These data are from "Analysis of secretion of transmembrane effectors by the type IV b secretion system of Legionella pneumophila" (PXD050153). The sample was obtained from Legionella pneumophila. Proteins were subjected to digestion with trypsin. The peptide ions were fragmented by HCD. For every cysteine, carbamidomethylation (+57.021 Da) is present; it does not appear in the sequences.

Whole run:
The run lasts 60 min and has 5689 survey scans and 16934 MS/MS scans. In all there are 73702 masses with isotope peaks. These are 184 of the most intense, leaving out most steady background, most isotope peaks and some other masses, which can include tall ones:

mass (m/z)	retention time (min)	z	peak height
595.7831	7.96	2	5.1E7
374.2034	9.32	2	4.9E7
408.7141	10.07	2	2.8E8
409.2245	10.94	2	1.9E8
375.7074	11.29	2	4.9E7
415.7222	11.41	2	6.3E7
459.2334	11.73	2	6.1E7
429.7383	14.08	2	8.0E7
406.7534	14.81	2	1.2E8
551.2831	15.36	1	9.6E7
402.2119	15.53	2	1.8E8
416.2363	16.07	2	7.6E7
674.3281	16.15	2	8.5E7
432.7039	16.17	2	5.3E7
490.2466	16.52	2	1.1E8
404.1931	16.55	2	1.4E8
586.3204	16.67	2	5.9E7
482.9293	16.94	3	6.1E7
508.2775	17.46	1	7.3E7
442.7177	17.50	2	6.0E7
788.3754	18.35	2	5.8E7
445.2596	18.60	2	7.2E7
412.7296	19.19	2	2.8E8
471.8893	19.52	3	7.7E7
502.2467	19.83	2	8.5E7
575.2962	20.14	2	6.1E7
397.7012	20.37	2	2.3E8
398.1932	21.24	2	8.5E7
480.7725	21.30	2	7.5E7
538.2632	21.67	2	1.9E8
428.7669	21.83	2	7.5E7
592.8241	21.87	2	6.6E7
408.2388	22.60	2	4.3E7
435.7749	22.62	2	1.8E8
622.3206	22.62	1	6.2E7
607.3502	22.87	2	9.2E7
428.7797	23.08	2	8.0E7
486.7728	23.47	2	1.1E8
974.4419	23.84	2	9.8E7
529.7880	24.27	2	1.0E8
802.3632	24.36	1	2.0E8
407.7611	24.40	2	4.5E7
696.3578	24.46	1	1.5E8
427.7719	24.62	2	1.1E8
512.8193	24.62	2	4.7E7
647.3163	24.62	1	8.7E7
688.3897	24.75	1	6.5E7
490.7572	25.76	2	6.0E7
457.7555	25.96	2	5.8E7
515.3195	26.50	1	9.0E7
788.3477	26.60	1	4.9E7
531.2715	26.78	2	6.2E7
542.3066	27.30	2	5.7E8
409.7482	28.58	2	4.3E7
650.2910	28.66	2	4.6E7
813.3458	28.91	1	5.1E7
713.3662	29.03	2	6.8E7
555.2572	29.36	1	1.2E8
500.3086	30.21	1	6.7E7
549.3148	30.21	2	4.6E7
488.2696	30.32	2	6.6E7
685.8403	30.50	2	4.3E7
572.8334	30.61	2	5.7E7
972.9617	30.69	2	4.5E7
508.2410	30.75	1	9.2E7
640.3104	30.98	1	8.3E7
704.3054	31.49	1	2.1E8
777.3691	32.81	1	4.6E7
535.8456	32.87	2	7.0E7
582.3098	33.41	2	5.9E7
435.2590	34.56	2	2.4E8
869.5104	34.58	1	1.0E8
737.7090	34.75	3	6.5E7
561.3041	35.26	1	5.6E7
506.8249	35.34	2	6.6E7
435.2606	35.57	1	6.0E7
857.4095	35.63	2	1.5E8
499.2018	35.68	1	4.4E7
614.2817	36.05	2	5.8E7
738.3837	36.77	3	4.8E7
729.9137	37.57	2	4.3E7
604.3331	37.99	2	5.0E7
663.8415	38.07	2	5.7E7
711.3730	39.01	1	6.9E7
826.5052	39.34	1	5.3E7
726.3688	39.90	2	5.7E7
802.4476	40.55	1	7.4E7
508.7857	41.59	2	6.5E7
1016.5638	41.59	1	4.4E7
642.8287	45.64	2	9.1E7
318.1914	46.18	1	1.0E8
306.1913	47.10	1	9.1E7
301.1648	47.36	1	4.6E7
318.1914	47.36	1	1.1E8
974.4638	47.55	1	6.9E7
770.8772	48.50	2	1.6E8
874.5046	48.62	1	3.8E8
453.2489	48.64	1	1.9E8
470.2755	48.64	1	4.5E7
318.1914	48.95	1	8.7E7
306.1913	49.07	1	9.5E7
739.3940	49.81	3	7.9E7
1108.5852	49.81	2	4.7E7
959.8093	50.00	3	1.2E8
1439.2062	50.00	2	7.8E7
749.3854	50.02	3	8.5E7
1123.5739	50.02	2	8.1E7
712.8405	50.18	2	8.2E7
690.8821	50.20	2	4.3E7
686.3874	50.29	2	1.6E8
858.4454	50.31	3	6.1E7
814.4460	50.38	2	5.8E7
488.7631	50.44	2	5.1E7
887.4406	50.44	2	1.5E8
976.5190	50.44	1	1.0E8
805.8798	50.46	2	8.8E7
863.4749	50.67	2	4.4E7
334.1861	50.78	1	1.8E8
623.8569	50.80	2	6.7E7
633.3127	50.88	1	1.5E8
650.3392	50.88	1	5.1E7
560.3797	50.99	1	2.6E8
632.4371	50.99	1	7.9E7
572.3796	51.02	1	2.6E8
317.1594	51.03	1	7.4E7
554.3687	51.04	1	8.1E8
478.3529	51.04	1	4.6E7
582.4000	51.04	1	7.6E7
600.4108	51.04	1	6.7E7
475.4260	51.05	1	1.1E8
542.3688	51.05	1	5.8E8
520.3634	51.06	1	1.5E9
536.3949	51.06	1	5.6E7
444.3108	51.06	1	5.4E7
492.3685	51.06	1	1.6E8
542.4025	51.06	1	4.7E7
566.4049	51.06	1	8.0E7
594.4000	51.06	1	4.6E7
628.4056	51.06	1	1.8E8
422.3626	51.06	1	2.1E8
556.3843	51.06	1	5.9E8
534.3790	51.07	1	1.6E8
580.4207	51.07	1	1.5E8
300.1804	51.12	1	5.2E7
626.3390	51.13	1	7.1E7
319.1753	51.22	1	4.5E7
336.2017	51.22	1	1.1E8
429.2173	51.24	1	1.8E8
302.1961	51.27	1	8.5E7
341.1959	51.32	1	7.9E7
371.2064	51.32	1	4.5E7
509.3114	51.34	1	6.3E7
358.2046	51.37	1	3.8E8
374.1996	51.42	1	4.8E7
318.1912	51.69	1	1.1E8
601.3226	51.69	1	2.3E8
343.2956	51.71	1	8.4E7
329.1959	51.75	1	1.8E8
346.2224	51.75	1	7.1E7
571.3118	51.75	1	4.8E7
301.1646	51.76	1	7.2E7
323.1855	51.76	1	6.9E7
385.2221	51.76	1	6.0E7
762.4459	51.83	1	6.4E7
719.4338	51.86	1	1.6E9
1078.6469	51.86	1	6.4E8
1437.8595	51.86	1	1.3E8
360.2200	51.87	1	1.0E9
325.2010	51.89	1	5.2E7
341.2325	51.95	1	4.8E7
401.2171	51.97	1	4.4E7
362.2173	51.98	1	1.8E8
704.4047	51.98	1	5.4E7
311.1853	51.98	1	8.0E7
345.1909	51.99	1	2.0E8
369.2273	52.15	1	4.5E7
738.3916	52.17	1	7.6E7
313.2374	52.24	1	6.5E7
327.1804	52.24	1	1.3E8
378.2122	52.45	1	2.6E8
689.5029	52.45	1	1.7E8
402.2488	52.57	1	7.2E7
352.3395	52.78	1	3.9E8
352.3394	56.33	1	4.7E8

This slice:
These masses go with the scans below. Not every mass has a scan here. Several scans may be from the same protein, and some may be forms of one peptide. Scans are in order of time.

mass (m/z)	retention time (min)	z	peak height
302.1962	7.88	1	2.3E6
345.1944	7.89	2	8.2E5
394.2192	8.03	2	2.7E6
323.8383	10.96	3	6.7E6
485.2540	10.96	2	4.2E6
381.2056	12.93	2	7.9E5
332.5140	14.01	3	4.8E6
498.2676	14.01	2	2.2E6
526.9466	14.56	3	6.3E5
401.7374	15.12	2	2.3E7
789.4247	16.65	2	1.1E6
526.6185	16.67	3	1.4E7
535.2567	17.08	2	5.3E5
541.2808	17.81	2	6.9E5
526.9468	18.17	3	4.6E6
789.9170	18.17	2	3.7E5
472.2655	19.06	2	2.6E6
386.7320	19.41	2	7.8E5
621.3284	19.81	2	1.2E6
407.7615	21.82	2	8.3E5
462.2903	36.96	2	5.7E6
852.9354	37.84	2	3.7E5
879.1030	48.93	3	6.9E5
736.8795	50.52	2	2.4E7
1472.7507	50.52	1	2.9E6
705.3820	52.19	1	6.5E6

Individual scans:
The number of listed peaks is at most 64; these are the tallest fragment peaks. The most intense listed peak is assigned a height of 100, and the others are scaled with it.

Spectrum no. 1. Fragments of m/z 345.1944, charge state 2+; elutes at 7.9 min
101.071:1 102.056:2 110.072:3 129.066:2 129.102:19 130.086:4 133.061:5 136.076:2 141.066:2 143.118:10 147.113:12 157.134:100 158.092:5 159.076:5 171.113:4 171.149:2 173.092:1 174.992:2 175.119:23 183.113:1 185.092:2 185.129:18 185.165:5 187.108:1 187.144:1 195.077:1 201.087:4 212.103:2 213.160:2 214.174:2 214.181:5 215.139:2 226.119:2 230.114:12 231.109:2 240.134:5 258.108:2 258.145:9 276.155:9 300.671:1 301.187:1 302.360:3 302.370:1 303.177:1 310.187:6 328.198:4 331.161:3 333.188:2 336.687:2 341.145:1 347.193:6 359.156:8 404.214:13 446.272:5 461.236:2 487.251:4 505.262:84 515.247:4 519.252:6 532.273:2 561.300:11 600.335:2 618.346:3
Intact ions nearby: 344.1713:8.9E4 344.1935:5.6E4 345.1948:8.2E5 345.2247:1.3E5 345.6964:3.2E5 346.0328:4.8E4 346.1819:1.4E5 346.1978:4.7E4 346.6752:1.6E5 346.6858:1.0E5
What each peak is:
147.113: y1
276.155: y2
347.193: y3
404.214: y4
505.262: y5
618.346: y6
185.129: b2
129.102: y1-H2O
130.086: y1-NH3
258.145: y2-H2O
487.251: y5-H2O
600.335: y6-H2O
300.671: y6-H2O^2+
157.134: a2
101.071: internal GA-CO
129.066: internal GA
141.066: internal TG-H2O
159.076: internal TG
173.092: internal AE-CO
187.144: internal IT-CO
201.087: internal AE
212.103: internal TGA-H2O
215.139: internal IT
230.114: internal TGA
258.108: internal GAE
359.156: internal TGAE
102.056: immonium E
Ranking: {"AITGAEK": "secure, 99%"}
From: ATP synthase subunit b (atpF, Q5ZR97)

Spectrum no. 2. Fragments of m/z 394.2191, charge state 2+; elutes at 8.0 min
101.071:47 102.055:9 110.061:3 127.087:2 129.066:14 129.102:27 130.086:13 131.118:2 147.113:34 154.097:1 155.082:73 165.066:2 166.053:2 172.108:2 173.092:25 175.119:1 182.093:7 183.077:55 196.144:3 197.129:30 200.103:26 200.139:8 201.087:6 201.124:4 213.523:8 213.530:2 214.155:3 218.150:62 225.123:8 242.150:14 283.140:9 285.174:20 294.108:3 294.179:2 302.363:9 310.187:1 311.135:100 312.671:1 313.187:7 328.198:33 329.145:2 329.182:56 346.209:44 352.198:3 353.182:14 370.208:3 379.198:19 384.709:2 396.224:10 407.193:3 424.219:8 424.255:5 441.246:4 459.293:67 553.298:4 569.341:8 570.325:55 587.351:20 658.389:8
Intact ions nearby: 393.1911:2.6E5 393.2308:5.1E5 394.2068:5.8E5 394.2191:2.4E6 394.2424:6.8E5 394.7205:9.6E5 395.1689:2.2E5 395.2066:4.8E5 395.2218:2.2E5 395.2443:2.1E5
What each peak is:
147.113: y1
218.150: y2
346.209: y3
459.293: y4
587.351: y5
294.179: y5^2+
658.389: y6
201.087: b2
329.145: b3
129.102: y1-H2O
130.086: y1-NH3
200.139: y2-H2O
201.124: y2-NH3
328.198: y3-H2O
329.182: y3-NH3
570.325: y5-NH3
183.077: b2-H2O
311.135: b3-H2O
424.219: b4-H2O
102.055: a1
173.092: a2
172.108: internal AQ-CO
200.103: internal AQ
214.155: internal QI-CO
242.150: internal QI
313.187: internal AQI
370.208: internal QIQ
441.246: internal AQIQ
101.071: immonium Q
Ranking: {"EAQIQAK": "secure, 99%"}
From: ATP synthase subunit b (atpF, Q5ZR97)

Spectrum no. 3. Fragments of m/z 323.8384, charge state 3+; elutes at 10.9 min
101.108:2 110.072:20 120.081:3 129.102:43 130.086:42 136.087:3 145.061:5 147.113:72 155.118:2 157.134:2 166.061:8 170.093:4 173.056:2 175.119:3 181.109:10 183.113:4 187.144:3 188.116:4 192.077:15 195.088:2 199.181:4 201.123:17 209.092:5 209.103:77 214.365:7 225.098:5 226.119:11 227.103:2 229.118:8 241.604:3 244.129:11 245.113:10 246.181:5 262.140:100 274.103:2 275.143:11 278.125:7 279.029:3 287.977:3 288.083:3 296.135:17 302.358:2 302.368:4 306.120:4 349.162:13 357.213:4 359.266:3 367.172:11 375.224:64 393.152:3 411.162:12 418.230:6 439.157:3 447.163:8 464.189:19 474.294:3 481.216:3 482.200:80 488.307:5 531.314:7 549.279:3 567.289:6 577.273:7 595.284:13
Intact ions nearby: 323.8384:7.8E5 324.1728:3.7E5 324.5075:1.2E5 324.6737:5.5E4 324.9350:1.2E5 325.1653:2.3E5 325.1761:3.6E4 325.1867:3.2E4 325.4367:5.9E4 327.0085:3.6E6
What each peak is:
147.113: y1
262.140: y2
375.224: y3
188.116: y3^2+
488.307: y4
209.103: b2
296.135: b3
367.172: b4
482.200: b5
241.604: b5^2+
595.284: b6
129.102: y1-H2O
130.086: y1-NH3
244.129: y2-H2O
245.113: y2-NH3
357.213: y3-H2O
278.125: b3-H2O
349.162: b4-H2O
464.189: b5-H2O
577.273: b6-H2O
181.109: a2
567.289: a6
201.123: internal DI-CO
225.098: internal HS
229.118: internal DI
274.103: internal SAD
411.162: internal HSAD
101.108: immonium K
110.072: immonium H
Ranking: {"AHSADIIDK": "secure, 99%"}
From: ATP synthase subunit b (atpF, Q5ZR97)

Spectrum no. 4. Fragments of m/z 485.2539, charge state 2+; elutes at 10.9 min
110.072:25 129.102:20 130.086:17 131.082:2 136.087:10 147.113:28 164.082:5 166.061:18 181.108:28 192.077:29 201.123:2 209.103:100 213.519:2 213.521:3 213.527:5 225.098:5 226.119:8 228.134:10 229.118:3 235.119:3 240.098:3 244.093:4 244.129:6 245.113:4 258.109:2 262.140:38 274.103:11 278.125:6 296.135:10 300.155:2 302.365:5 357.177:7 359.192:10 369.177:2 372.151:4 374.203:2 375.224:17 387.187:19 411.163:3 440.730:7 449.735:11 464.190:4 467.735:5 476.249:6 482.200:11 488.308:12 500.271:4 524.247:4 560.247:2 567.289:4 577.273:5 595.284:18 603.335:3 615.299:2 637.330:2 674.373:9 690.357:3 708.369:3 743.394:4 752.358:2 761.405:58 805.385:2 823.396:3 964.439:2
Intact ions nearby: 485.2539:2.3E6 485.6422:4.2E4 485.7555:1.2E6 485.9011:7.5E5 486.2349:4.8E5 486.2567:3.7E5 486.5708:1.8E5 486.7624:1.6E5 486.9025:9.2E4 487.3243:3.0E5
The same neutral mass as scan 3, in a different charge state and at about the same time. The peaks in common include scan 3's b2, b3, b5, b6, y1, y2, y3 and y4.
What each peak is:
147.113: y1
262.140: y2
375.224: y3
488.308: y4
603.335: y5
674.373: y6
761.405: y7
449.735: y8^2+
209.103: b2
296.135: b3
482.200: b5
595.284: b6
708.369: b7
823.396: b8
129.102: y1-H2O
130.086: y1-NH3
244.129: y2-H2O
245.113: y2-NH3
743.394: y7-H2O
440.730: y8-H2O^2+
278.125: b3-H2O
464.190: b5-H2O
577.273: b6-H2O
690.357: b7-H2O
805.385: b8-H2O
181.108: a2
567.289: a6
476.249: prec-H2O^2+
201.123: internal DI-CO
225.098: internal HS
229.118: internal DI
274.103: internal SAD
300.155: internal ADI
387.187: internal SADI
411.163: internal HSAD
110.072: immonium H
Ranking: {"AHSADIIDK": "secure, 99%"}
From: ATP synthase subunit b (atpF, Q5ZR97)

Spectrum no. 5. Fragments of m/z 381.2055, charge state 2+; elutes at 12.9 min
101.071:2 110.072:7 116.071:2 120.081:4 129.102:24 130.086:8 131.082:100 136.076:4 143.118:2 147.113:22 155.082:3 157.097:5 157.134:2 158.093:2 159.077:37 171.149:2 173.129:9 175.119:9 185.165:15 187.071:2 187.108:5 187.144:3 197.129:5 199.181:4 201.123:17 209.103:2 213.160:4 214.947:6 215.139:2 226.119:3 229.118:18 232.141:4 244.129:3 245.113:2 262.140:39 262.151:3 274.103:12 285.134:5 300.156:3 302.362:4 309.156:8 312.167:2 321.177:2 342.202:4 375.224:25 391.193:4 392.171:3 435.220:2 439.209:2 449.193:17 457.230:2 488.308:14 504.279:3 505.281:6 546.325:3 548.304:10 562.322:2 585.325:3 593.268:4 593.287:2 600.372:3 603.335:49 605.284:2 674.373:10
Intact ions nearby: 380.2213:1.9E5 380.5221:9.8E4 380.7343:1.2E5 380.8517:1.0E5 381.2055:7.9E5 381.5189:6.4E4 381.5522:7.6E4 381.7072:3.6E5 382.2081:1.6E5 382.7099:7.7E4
Relative to scan 4, this peptide measures about 208.10 Da lighter. Shared peaks include scan 4's y1, y2, y3, y4, y5 and y6. Shifted by that mass: that scan's b5 to 274.103 (b3 here).
What each peak is:
147.113: y1
262.140: y2
375.224: y3
488.308: y4
603.335: y5
674.373: y6
159.077: b2
274.103: b3
129.102: y1-H2O
130.086: y1-NH3
244.129: y2-H2O
245.113: y2-NH3
585.325: y5-H2O
131.082: a2
187.071: internal AD
201.123: internal DI-CO
229.118: internal DI
300.156: internal ADI
342.202: internal DII
457.230: internal DIID
Ranking: {"SADIIDK": "secure, 98%"}
From: ATP synthase subunit b (atpF, Q5ZR97)

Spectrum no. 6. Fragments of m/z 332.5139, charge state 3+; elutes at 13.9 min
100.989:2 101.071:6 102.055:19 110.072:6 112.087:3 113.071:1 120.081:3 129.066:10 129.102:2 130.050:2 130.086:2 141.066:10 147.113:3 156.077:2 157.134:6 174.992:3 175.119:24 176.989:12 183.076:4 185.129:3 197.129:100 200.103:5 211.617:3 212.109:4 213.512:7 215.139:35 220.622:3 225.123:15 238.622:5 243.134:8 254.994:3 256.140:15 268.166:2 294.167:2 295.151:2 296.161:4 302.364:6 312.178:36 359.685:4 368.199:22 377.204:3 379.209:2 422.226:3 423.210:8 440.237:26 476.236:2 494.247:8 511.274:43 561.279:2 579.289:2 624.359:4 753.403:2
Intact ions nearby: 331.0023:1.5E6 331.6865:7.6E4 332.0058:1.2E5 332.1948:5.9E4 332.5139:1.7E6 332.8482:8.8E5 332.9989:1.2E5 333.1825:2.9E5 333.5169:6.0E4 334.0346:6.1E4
What each peak is:
175.119: y1
312.178: y2
440.237: y3
220.622: y3^2+
511.274: y4
256.140: y4^2+
624.359: y5
753.403: y6
377.204: y6^2+
243.134: b2
294.167: y2-H2O
295.151: y2-NH3
422.226: y3-H2O
423.210: y3-NH3
212.109: y3-NH3^2+
494.247: y4-NH3
368.199: y6-H2O^2+
225.123: b2-H2O
102.055: a1
215.139: a2
157.134: internal LA-CO
185.129: internal LA
200.103: internal AQ
101.071: immonium Q
110.072: immonium H
112.087: immonium R-NH3
Ranking: {"ELELAQHR": "secure, 99%"}
From: ATP synthase subunit b (atpF, Q5ZR97)

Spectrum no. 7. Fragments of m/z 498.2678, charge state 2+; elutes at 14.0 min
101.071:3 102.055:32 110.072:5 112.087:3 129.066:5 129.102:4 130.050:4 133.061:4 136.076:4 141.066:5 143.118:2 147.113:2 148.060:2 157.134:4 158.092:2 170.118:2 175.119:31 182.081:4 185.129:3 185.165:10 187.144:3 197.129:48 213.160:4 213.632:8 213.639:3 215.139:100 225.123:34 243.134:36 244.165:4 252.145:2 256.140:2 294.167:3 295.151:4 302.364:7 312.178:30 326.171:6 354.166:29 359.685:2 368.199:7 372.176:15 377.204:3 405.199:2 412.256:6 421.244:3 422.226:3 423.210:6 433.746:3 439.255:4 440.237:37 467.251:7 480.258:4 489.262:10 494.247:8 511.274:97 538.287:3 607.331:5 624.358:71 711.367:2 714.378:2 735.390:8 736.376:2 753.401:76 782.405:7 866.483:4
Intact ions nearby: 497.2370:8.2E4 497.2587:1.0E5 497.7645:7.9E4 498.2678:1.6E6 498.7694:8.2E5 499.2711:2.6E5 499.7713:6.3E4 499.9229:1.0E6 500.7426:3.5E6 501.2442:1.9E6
The same neutral mass as scan 6, at another charge and at about the same time. Shared peaks include that scan's y1, y2, y3, y4, y4^2+, y5, y6 and y6^2+.
What each peak is:
175.119: y1
312.178: y2
440.237: y3
511.274: y4
256.140: y4^2+
624.358: y5
753.401: y6
377.204: y6^2+
866.483: y7
433.746: y7^2+
243.134: b2
372.176: b3
158.092: y1-NH3
294.167: y2-H2O
295.151: y2-NH3
422.226: y3-H2O
423.210: y3-NH3
494.247: y4-NH3
607.331: y5-NH3
735.390: y6-H2O
736.376: y6-NH3
368.199: y6-H2O^2+
225.123: b2-H2O
354.166: b3-H2O
467.251: b4-H2O
538.287: b5-H2O
102.055: a1
215.139: a2
489.262: prec-H2O^2+
157.134: internal LA-CO
185.129: internal LA
101.071: immonium Q
110.072: immonium H
112.087: immonium R-NH3
Ranking: {"ELELAQHR": "secure, 99%"}
From: ATP synthase subunit b (atpF, Q5ZR97)

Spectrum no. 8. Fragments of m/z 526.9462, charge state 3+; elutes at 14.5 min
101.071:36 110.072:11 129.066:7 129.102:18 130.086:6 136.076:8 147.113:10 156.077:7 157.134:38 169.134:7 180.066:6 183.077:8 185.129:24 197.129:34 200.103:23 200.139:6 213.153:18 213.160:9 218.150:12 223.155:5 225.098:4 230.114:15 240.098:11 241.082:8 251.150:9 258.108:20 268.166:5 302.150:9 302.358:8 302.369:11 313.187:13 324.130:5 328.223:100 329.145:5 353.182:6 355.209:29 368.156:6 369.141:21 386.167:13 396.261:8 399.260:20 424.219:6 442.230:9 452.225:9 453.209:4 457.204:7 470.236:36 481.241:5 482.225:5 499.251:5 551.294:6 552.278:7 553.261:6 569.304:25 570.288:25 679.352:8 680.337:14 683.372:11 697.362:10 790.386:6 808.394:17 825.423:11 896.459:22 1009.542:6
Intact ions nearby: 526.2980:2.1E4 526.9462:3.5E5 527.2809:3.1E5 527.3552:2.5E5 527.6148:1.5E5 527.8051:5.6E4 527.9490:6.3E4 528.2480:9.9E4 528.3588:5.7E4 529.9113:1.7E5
What each peak is:
147.113: y1
218.150: y2
355.209: y3
470.236: y4
569.304: y5
697.362: y6
825.423: y7
896.459: y8
1009.542: y9
185.129: b2
313.187: b3
442.230: b4
570.288: b5
683.372: b6
129.102: y1-H2O
130.086: y1-NH3
200.139: y2-H2O
452.225: y4-H2O
453.209: y4-NH3
680.337: y6-NH3
808.394: y7-NH3
424.219: b4-H2O
552.278: b5-H2O
553.261: b5-NH3
157.134: a2
200.103: internal AQ
230.114: internal QE-CO
240.098: internal QE-H2O
258.108: internal QE
324.130: internal N[+0.9840]HA
329.145: internal AQE
368.156: internal QEQ-H2O
386.167: internal QEQ
457.204: internal AQEQ
499.251: internal QEQI
101.071: immonium Q
110.072: immonium H
Ranking: {"LAQEQIAQQVN[+0.9840]HAK": "secure, 99%"}
From: ATP synthase subunit b (atpF, Q5ZR97)

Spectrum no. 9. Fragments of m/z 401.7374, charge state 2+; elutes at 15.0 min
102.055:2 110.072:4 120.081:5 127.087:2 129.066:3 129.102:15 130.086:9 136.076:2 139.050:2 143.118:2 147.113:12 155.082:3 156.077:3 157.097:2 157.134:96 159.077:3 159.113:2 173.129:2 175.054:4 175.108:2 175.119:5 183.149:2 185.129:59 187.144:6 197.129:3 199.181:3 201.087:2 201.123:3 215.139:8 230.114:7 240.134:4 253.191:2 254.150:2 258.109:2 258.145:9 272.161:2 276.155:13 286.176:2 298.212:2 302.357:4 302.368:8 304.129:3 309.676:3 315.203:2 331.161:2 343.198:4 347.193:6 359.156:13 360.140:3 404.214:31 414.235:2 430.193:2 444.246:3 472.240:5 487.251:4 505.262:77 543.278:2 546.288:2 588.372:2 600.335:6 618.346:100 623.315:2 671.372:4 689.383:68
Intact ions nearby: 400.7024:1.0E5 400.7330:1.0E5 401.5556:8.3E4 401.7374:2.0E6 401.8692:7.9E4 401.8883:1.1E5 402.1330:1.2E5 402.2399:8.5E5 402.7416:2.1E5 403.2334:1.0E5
Relative to scan 1, this peptide measures about 113.09 Da heavier. The peaks in common include that scan's y1, y2, y3, y4, y5 and y6. Moved by the same mass: that scan's b2 to 298.212 (b3 here).
What each peak is:
147.113: y1
276.155: y2
347.193: y3
404.214: y4
505.262: y5
618.346: y6
309.676: y6^2+
689.383: y7
185.129: b2
298.212: b3
129.102: y1-H2O
130.086: y1-NH3
258.145: y2-H2O
487.251: y5-H2O
600.335: y6-H2O
671.372: y7-H2O
157.134: a2
129.066: internal GA
159.077: internal TG
187.144: internal IT-CO
197.129: internal IT-H2O
201.087: internal AE
215.139: internal IT
230.114: internal TGA
254.150: internal ITG-H2O
258.109: internal GAE
272.161: internal ITG
286.176: internal AIT
343.198: internal AITG
359.156: internal TGAE
102.055: immonium E
Ranking: {"LAITGAEK": "secure, 99%"}
From: ATP synthase subunit b (atpF, Q5ZR97)

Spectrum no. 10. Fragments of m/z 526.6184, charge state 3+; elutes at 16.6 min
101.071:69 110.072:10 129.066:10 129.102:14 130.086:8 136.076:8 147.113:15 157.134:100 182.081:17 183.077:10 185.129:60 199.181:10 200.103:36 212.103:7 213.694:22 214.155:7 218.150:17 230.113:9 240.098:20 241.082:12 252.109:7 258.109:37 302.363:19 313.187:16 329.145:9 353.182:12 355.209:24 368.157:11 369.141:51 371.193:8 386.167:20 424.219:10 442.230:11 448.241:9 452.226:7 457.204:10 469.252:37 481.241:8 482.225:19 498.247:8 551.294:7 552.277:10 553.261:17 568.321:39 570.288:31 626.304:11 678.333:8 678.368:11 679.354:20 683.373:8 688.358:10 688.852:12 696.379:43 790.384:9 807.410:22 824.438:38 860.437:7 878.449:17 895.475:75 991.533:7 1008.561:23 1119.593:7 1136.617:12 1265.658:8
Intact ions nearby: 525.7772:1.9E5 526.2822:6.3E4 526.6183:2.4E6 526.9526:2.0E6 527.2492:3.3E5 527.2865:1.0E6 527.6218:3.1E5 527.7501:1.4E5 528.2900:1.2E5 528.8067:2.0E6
Compared with scan 8, the neutral mass is about 0.98 Da lighter. Shared peaks include scan 8's b2, b3, b4, b5, b6, y1, y2 and y3. Moved by the same mass: that scan's y4 to 469.252, y5 to 568.321, y6 to 696.379, y7 to 824.438, y8 to 895.475.
What each peak is:
147.113: y1
218.150: y2
355.209: y3
469.252: y4
568.321: y5
696.379: y6
824.438: y7
895.475: y8
448.241: y8^2+
1008.561: y9
1136.617: y10
1265.658: y11
185.129: b2
313.187: b3
442.230: b4
570.288: b5
683.373: b6
129.102: y1-H2O
130.086: y1-NH3
452.226: y4-NH3
551.294: y5-NH3
679.354: y6-NH3
807.410: y7-NH3
878.449: y8-NH3
991.533: y9-NH3
1119.593: y10-NH3
688.358: y12-H2O^2+
688.852: y12-NH3^2+
424.219: b4-H2O
552.277: b5-H2O
553.261: b5-NH3
157.134: a2
200.103: internal AQ
230.113: internal QE-CO
240.098: internal QE-H2O
252.109: internal NH
258.109: internal QE
329.145: internal AQE
353.182: internal EQI-H2O
368.157: internal QEQ-H2O
371.193: internal EQI
386.167: internal QEQ
457.204: internal AQEQ
101.071: immonium Q
110.072: immonium H
Ranking: {"LAQEQIAQQVNHAK": "secure, 99%"}
From: ATP synthase subunit b (atpF, Q5ZR97)

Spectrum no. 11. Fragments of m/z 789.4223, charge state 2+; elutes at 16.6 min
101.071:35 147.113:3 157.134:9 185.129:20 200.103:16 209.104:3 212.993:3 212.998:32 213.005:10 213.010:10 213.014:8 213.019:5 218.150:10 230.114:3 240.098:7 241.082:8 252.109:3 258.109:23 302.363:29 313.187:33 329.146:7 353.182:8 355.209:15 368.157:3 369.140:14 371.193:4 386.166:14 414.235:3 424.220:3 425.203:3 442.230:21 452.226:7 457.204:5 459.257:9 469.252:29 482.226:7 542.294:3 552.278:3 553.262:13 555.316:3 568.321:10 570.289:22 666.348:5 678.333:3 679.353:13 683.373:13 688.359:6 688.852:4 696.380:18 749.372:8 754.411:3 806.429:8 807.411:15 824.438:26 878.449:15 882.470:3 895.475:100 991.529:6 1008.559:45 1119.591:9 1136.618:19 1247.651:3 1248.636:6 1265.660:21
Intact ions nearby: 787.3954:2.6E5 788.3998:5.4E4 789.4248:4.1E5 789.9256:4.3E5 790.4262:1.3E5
The same neutral mass as scan 10, in a different charge state and at about the same time. Shared peaks include scan 10's y4, y5, y6, y7, y8, y9, y10 and y11.
What each peak is:
147.113: y1
218.150: y2
355.209: y3
469.252: y4
568.321: y5
696.380: y6
824.438: y7
895.475: y8
1008.559: y9
1136.618: y10
1265.660: y11
185.129: b2
313.187: b3
442.230: b4
570.289: b5
683.373: b6
754.411: b7
882.470: b8
452.226: y4-NH3
679.353: y6-NH3
807.411: y7-NH3
878.449: y8-NH3
991.529: y9-NH3
1119.591: y10-NH3
1247.651: y11-H2O
1248.636: y11-NH3
688.359: y12-H2O^2+
688.852: y12-NH3^2+
424.220: b4-H2O
425.203: b4-NH3
552.278: b5-H2O
553.262: b5-NH3
666.348: b6-NH3
157.134: a2
414.235: a4
542.294: a5
200.103: internal AQ
209.104: internal HA
230.114: internal QE-CO
240.098: internal QE-H2O
252.109: internal NH
258.109: internal QE
329.146: internal AQE
353.182: internal EQI-H2O
368.157: internal QEQ-H2O
371.193: internal EQI
386.166: internal QEQ
457.204: internal AQEQ
101.071: immonium Q
Ranking: {"LAQEQIAQQVNHAK": "secure, 99%"}
From: ATP synthase subunit b (atpF, Q5ZR97)

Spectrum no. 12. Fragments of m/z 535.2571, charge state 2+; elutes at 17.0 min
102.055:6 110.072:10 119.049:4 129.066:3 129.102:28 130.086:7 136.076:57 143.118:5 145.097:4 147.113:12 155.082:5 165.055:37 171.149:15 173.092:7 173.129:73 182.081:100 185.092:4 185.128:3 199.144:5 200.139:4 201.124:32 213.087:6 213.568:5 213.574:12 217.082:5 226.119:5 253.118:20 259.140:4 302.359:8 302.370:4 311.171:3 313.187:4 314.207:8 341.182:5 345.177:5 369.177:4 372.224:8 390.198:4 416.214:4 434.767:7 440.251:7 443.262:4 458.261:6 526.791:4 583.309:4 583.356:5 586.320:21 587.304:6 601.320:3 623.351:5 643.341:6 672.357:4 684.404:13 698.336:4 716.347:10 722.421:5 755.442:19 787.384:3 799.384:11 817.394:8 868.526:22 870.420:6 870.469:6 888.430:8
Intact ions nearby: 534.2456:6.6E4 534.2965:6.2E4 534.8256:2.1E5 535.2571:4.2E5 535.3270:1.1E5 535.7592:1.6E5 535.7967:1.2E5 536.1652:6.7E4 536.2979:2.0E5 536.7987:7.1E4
What each peak is:
182.081: y1
253.118: y2
217.082: b2
345.177: b3
458.261: b4
587.304: b5
716.347: b6
817.394: b7
888.430: b8
440.251: b4-H2O
698.336: b6-H2O
799.384: b7-H2O
870.420: b8-H2O
102.055: immonium E
136.076: immonium Y
Ranking: {"TDKLEETAY": "secure, 99%"}
From: Enhanced entry protein EnhC (enhC, Q9XDH8)

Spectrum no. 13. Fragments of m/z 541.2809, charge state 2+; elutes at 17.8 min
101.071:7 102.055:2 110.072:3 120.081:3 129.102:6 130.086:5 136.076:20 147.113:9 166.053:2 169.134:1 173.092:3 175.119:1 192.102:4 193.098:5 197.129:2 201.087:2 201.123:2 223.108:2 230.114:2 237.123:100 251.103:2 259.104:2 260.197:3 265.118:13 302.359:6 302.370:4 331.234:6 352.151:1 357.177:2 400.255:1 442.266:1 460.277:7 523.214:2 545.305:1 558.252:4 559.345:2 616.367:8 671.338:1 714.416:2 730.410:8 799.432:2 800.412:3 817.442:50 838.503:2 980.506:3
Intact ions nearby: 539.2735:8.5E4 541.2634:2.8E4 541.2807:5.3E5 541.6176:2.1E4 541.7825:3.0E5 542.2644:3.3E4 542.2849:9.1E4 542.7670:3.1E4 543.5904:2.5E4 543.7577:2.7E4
What each peak is:
147.113: y1
260.197: y2
331.234: y3
460.277: y4
559.345: y5
616.367: y6
730.410: y7
817.442: y8
980.506: y9
265.118: b2
352.151: b3
523.214: b5
129.102: y1-H2O
130.086: y1-NH3
442.266: y4-H2O
799.432: y8-H2O
800.412: y8-NH3
237.123: a2
173.092: internal EA-CO
201.087: internal EA
223.108: internal YS-CO
251.103: internal YS
259.104: internal SNG
357.177: internal GVEA
102.055: immonium E
136.076: immonium Y
Ranking: {"TYSNGVEALK": "secure, 99%"}
From: ABC transporter ATP-binding protein (JBK99_08325, A0AAN2S0D2)

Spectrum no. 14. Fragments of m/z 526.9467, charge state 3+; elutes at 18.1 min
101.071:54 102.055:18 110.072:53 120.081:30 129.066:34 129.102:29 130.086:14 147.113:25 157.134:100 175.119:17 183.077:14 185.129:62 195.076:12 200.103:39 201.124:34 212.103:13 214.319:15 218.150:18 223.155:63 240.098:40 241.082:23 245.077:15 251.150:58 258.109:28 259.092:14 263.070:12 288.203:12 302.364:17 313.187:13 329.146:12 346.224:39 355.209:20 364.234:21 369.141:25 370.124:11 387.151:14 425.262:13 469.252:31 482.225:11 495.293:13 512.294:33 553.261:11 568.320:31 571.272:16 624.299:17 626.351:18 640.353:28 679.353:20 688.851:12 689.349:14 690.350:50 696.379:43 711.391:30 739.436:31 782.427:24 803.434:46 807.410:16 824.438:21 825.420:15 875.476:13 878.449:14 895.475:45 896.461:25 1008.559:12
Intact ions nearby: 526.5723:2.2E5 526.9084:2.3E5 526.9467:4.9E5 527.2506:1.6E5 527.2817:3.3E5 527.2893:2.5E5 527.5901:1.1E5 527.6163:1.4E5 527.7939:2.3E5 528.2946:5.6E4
The same precursor as scan 8, but 4 min later. A modification may sit on another residue here, which would move the fragments between the two sites. Recurring here: that scan's b2, b3, y1, y2 and y3.
What each peak is:
147.113: y1
218.150: y2
355.209: y3
469.252: y4
568.320: y5
696.379: y6
824.438: y7
895.475: y8
1008.559: y9
185.129: b2
313.187: b3
571.272: b5
129.102: y1-H2O
130.086: y1-NH3
201.124: y2-NH3
679.353: y6-NH3
807.410: y7-NH3
878.449: y8-NH3
688.851: y12-H2O^2+
689.349: y12-NH3^2+
553.261: b5-H2O
157.134: a2
329.146: internal AQE
369.141: internal QEQ[+0.9840]-H2O
387.151: internal QEQ[+0.9840]
101.071: immonium Q
102.055: immonium E
110.072: immonium H
Ranking: {"LAQEQ[+0.9840]IAQQVNHAK": "probable, 85%", "LAQ[+0.9840]EQIAQQVNHAK": "outside chance, 10%"}
From: ATP synthase subunit b (atpF, Q5ZR97)

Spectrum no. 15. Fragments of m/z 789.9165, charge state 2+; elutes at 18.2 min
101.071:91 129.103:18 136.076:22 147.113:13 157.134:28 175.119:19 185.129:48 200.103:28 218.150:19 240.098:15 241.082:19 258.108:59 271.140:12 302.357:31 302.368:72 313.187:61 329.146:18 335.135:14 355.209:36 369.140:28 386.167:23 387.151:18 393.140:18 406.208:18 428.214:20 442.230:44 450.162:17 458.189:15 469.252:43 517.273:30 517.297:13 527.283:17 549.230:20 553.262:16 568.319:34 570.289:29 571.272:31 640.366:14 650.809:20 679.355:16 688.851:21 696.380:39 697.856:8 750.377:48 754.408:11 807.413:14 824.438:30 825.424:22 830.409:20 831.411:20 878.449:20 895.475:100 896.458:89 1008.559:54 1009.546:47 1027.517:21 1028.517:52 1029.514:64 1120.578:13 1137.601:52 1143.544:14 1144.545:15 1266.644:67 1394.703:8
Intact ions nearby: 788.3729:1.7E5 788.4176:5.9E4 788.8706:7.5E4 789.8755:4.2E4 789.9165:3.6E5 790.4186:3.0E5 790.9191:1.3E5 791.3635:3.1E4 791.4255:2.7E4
The same neutral mass as scan 14, at another charge and at about the same time. A modification may sit on another residue here, which would move the fragments between the two sites. The peaks in common include scan 14's b2, b3, y1, y2, y3, y4, y5 and y6.
What each peak is:
147.113: y1
218.150: y2
355.209: y3
469.252: y4
568.319: y5
696.380: y6
825.424: y7
896.458: y8
1009.546: y9
1137.601: y10
1266.644: y11
1394.703: y12
697.856: y12^2+
185.129: b2
313.187: b3
442.230: b4
570.289: b5
754.408: b7
129.103: y1-H2O
679.355: y6-NH3
1120.578: y10-NH3
688.851: y12-H2O^2+
553.262: b5-NH3
157.134: a2
329.146: internal AQE
386.167: internal QEQ
428.214: internal AQ[+0.9840]QV
101.071: immonium Q
Ranking: {"LAQEQIAQ[+0.9840]QVNHAK": "probable, 85%", "LAQEQ[+0.9840]IAQQVNHAK": "outside chance, 10%"}
From: ATP synthase subunit b (atpF, Q5ZR97)

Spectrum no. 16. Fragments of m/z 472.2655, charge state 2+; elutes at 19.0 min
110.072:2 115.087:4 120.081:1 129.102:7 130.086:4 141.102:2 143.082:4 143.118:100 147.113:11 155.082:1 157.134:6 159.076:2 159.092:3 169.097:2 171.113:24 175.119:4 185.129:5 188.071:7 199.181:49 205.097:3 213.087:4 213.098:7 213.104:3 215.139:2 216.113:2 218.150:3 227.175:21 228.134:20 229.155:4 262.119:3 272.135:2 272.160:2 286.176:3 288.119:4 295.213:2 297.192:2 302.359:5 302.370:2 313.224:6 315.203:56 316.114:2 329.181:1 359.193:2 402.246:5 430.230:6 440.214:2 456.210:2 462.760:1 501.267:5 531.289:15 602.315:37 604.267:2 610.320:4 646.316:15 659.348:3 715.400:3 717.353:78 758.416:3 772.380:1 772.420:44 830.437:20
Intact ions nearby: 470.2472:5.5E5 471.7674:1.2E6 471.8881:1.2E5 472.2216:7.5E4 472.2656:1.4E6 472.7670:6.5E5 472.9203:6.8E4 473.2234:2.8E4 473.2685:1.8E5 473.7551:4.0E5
What each peak is:
147.113: y1
218.150: y2
315.203: y3
430.230: y4
501.267: y5
602.315: y6
715.400: y7
772.420: y8
171.113: b2
228.134: b3
129.102: y1-H2O
130.086: y1-NH3
297.192: y3-H2O
610.320: b7-H2O
143.118: a2
462.760: prec-H2O^2+
141.102: internal PA-CO
169.097: internal PA
213.087: internal DP
215.139: internal IT
272.160: internal GIT
286.176: internal ITA
288.119: internal TAD
Ranking: {"GIGITADPAK isolated at M+1": "probable, 90%"}
From: Enhanced entry protein EnhC (enhC, Q9XDH8)

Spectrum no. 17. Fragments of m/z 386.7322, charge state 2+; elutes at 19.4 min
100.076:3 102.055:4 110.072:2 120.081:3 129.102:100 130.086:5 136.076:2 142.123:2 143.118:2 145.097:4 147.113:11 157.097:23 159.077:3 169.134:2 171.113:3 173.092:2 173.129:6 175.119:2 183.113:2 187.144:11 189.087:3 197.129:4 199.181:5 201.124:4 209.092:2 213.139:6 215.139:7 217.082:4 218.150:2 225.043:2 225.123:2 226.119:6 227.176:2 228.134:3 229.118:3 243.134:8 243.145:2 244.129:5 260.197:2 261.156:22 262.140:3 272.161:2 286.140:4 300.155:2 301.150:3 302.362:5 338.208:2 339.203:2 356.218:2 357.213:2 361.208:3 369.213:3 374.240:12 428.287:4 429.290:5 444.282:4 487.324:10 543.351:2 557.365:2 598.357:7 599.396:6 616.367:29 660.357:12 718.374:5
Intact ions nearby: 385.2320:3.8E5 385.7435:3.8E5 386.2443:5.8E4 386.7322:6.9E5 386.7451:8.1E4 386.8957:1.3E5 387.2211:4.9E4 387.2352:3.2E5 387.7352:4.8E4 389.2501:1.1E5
What each peak is:
147.113: y1
261.156: y2
374.240: y3
487.324: y4
616.367: y5
157.097: b2
286.140: b3
130.086: y1-NH3
243.145: y2-H2O
244.129: y2-NH3
357.213: y3-NH3
598.357: y5-H2O
129.102: a2
199.181: internal LL-CO
201.124: internal VE-CO
215.139: internal EL-CO
225.123: internal EL-H2O
227.176: internal LL
228.134: internal LN
229.118: internal VE
243.134: internal EL
338.208: internal ELL-H2O
356.218: internal ELL
102.055: immonium E
Ranking: {"GVELLNK": "secure, 98%"}
From: Enhanced entry protein EnhC (enhC, Q9XDH8)

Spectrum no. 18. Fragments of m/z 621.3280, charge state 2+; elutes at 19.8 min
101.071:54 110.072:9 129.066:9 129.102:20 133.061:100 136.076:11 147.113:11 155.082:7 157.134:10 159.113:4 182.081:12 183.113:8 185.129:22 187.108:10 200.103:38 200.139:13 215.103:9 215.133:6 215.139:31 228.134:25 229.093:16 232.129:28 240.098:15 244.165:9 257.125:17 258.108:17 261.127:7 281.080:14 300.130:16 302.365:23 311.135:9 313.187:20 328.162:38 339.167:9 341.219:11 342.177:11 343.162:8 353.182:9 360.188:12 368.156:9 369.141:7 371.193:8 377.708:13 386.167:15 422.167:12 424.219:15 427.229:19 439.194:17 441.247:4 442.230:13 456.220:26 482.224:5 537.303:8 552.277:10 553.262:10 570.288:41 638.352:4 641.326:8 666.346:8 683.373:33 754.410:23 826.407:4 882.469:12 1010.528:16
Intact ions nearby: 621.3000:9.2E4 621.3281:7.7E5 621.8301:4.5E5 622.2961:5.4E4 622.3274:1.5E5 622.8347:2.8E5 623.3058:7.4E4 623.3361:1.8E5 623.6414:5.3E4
Against scan 11, this peptide measures about 336.19 Da lighter. The peaks in common include scan 11's b2, b3, b4, b5, b6, b7 and b8. Shifted by that mass: scan 11's y4 to 133.061 (y1 here), y5 to 232.129 (y2 here), y6 to 360.188 (y3 here).
What each peak is:
133.061: y1
232.129: y2
360.188: y3
185.129: b2
313.187: b3
442.230: b4
570.288: b5
683.373: b6
754.410: b7
882.469: b8
1010.528: b9
215.103: y2-NH3
342.177: y3-H2O
343.162: y3-NH3
424.219: b4-H2O
552.277: b5-H2O
553.262: b5-NH3
666.346: b6-NH3
157.134: a2
328.162: internal AQQ
353.182: internal EQI-H2O
368.156: internal QEQ-H2O
371.193: internal EQI
386.167: internal QEQ
427.229: internal AQQV
441.247: internal QIAQ
101.071: immonium Q
Ranking: {"LAQEQIAQQVN": "secure, 99%"}
From: ATP synthase subunit b (atpF, Q5ZR97)

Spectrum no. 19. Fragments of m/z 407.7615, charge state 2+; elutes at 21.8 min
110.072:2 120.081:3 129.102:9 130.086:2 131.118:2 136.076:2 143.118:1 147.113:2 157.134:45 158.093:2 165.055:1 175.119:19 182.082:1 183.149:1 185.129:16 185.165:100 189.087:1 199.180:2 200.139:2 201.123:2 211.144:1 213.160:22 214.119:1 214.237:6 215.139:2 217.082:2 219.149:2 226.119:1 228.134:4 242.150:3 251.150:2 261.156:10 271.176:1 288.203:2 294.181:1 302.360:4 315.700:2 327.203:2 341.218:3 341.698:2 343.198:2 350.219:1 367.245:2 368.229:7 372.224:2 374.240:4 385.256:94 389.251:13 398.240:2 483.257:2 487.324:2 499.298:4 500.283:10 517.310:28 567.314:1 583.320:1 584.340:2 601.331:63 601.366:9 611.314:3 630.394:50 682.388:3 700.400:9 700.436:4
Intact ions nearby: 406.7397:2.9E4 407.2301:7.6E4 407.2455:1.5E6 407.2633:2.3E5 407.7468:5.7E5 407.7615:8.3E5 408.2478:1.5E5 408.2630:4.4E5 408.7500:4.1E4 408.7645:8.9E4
What each peak is:
175.119: y1
288.203: y2
389.251: y3
517.310: y4
630.394: y5
315.700: y5^2+
185.129: b2
158.093: y1-NH3
271.176: y2-NH3
372.224: y3-NH3
499.298: y4-H2O
500.283: y4-NH3
157.134: a2
343.198: internal LQT
Ranking: {"ALLQTLR": "favoured, 65%", "AIIQTLR": "outside chance, 30%"}
From: ABC transporter ATP-binding protein (JBK99_08325, A0AAN2S0D2)

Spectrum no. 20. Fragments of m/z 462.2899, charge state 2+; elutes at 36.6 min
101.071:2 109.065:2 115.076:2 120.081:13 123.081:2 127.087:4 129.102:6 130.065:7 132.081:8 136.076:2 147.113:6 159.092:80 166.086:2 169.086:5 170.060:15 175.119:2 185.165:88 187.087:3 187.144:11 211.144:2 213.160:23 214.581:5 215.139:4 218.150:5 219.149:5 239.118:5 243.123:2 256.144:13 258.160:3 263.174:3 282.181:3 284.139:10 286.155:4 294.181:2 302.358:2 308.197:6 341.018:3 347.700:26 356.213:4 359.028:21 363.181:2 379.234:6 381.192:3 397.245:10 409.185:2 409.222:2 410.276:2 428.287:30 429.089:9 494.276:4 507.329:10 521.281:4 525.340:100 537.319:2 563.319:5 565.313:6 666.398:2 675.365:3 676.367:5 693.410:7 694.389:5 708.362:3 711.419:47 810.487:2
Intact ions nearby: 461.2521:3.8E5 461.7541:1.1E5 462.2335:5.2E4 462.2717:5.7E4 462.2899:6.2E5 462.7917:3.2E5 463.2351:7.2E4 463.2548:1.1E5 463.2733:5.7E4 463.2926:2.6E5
What each peak is:
147.113: y1
218.150: y2
428.287: y4
525.340: y5
263.174: y5^2+
711.419: y6
356.213: y6^2+
810.487: y7
213.160: b2
129.102: y1-H2O
410.276: y4-H2O
694.389: y6-NH3
347.700: y6-NH3^2+
185.165: a2
211.144: internal PL
256.144: internal WP-CO
258.160: internal VW-CO
282.181: internal PLA
284.139: internal WP
286.155: internal VW
308.197: internal PPL
379.234: internal PPLA
381.192: internal WPP
494.276: internal WPPL
159.092: immonium W
Ranking: {"LVWPPLAK": "secure, 99%"}
From: ATP synthase subunit b (atpF, Q5ZR97)

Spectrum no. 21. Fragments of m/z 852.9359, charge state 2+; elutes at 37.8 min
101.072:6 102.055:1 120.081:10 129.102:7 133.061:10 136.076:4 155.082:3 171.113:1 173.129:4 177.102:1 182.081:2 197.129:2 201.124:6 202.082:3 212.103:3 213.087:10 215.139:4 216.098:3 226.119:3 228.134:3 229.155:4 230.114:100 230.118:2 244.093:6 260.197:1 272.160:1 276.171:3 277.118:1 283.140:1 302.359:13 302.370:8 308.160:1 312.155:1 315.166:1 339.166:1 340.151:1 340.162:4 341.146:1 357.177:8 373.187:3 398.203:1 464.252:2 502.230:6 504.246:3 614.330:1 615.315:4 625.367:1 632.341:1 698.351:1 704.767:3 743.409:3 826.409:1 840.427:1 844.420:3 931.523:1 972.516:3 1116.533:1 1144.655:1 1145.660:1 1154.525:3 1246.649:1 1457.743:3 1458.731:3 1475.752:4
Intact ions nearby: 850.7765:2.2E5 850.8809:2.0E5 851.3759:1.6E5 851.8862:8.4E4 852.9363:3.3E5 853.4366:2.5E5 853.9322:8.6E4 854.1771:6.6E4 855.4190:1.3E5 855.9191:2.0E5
What each peak is:
133.061: y1
230.114: y2
244.093: b2
357.177: b3
504.246: b4
632.341: b5
1246.649: b10
1475.752: b12
212.103: y2-H2O
213.087: y2-NH3
340.162: y3-H2O
341.146: y3-NH3
339.166: b3-H2O
340.151: b3-NH3
614.330: b5-H2O
615.315: b5-NH3
840.427: b7-NH3
1116.533: b9-NH3
1457.743: b12-H2O
1458.731: b12-NH3
101.072: a1
216.098: a2
844.420: prec-NH3^2+
197.129: internal LT-H2O
215.139: internal LT
226.119: internal PQ
276.171: internal FK
277.118: internal FE
373.187: internal PQF
502.230: internal PQFE
102.055: immonium E
120.081: immonium F
Ranking: {"QDIFKPQFELTQPN": "secure, 99%"}
From: Enhanced entry protein EnhC (enhC, Q9XDH8)

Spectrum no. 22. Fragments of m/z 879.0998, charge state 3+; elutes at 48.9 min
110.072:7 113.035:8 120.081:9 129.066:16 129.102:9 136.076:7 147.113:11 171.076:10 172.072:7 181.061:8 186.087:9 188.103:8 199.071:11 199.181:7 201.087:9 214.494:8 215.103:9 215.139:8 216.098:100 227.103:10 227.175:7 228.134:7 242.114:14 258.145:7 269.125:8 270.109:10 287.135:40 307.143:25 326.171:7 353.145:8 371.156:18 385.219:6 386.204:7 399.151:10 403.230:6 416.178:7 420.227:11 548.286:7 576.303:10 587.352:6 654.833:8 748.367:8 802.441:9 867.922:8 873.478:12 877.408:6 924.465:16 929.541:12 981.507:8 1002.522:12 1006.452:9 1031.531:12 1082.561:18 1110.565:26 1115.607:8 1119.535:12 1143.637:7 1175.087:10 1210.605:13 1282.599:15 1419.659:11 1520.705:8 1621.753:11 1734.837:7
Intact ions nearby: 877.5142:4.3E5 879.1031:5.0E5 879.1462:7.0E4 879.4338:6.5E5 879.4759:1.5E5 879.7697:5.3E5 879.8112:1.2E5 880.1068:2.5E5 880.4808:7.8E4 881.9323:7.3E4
What each peak is:
147.113: y1
307.143: y2
420.227: y3
548.286: y4
748.367: y6
877.408: y7
1006.452: y8
1119.535: y9
1282.599: y10
1419.659: y11
1520.705: y12
1621.753: y13
1734.837: y14
867.922: y14^2+
924.465: y15^2+
1031.531: y17^2+
1110.565: y19^2+
1175.087: y20^2+
1210.605: y21^2+
216.098: b2
287.135: b3
416.178: b4
129.102: y1-H2O
199.071: b2-NH3
269.125: b3-H2O
270.109: b3-NH3
399.151: b4-NH3
188.103: a2
186.087: internal NA
199.181: internal II-CO
201.087: internal AE
215.139: internal TI
227.175: internal II
110.072: immonium H
136.076: immonium Y
Ranking: {"TNAEGTTIILTTHYLEEAEQLCK": "secure, 99%"}
From: ABC transporter ATP-binding protein (JBK99_08325, A0AAN2S0D2)

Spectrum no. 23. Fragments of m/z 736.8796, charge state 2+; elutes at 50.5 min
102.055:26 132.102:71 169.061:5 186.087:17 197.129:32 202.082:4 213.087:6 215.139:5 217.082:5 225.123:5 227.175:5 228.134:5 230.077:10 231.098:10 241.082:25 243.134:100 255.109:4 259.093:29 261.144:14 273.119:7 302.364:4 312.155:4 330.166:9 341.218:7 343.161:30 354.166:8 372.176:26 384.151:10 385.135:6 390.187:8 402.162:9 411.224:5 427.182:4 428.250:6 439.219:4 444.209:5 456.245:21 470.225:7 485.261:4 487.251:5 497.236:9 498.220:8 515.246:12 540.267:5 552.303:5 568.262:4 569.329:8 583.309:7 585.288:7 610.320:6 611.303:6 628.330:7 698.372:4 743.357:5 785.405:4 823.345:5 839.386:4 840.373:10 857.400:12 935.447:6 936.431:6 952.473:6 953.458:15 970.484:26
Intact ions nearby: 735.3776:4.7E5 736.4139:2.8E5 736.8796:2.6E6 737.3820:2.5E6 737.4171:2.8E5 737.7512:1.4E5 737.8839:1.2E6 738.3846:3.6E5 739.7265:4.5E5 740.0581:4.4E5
What each peak is:
132.102: y1
261.144: y2
390.187: y3
186.087: b2
273.119: b3
402.162: b4
515.246: b5
628.330: b6
743.357: b7
857.400: b8
970.484: b9
243.134: y2-H2O
372.176: y3-H2O
485.261: y4-H2O
169.061: b2-NH3
255.109: b3-H2O
384.151: b4-H2O
385.135: b4-NH3
497.236: b5-H2O
498.220: b5-NH3
610.320: b6-H2O
611.303: b6-NH3
839.386: b8-H2O
840.373: b8-NH3
952.473: b9-H2O
953.458: b9-NH3
487.251: a5
202.082: internal NS
217.082: internal SE
227.175: internal LL
228.134: internal NL
230.077: internal DN
231.098: internal EE-CO
241.082: internal EE-H2O
259.093: internal EE
312.155: internal SEL-H2O
330.166: internal SEL
341.218: internal NLI
343.161: internal LDN
444.209: internal NSEL
456.245: internal LLDN
102.055: immonium E
Ranking: {"ANSELLDNLIEEI": "secure, 99%"}
From: ATP synthase subunit b (atpF, Q5ZR97)

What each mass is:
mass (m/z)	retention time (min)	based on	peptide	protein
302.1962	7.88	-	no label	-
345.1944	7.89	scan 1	AITGAEK	atpF
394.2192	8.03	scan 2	EAQIQAK	atpF
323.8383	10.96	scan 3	AHSADIIDK	atpF
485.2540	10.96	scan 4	AHSADIIDK	atpF
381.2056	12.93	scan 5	SADIIDK	atpF
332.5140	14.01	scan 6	ELELAQHR	atpF
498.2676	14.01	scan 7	ELELAQHR	atpF
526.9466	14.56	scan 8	LAQEQIAQQVN[+0.9840]HAK	atpF
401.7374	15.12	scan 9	LAITGAEK	atpF
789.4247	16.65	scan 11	LAQEQIAQQVNHAK	atpF
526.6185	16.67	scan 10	LAQEQIAQQVNHAK	atpF
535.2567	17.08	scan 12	TDKLEETAY	enhC
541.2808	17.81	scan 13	TYSNGVEALK	ABC transporter ATP-binding protein (A0AAN2S0D2)
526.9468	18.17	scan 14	LAQEQ[+0.9840]IAQQVNHAK (site uncertain)	atpF
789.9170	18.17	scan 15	LAQEQIAQ[+0.9840]QVNHAK (site uncertain)	atpF
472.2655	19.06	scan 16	GIGITADPAK isolated at M+1	enhC
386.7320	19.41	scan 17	GVELLNK	enhC
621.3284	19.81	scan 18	LAQEQIAQQVN	atpF
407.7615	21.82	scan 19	ALLQTLR (I or L uncertain)	ABC transporter ATP-binding protein (A0AAN2S0D2)
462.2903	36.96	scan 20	LVWPPLAK	atpF
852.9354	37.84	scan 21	QDIFKPQFELTQPN	enhC
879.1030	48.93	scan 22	TNAEGTTIILTTHYLEEAEQLCK	ABC transporter ATP-binding protein (A0AAN2S0D2)
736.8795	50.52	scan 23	ANSELLDNLIEEI	atpF
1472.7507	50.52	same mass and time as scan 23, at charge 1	ANSELLDNLIEEI	atpF
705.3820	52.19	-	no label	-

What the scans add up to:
- Scans 1, 2, 3, 4, 5, 6, 7, 8, 9, 10, 11, 14, 15, 18, 20 and 23: 10 peptides of ATP synthase subunit b (atpF, Q5ZR97). These scans cover residues 24-31, 53-60, 70-78, 97-117, 127-134 and 144-156 of its 156 residues.
- Scans 12, 16, 17 and 21: 4 peptides of Enhanced entry protein EnhC (enhC, Q9XDH8). These scans cover residues 211-217, 346-354, 386-399 and 705-714 of its 1201 residues.
- Scans 13, 19 and 22: 3 peptides of ABC transporter ATP-binding protein (JBK99_08325, A0AAN2S0D2). These scans cover residues 12-21, 181-203 and 221-227 of its 304 residues.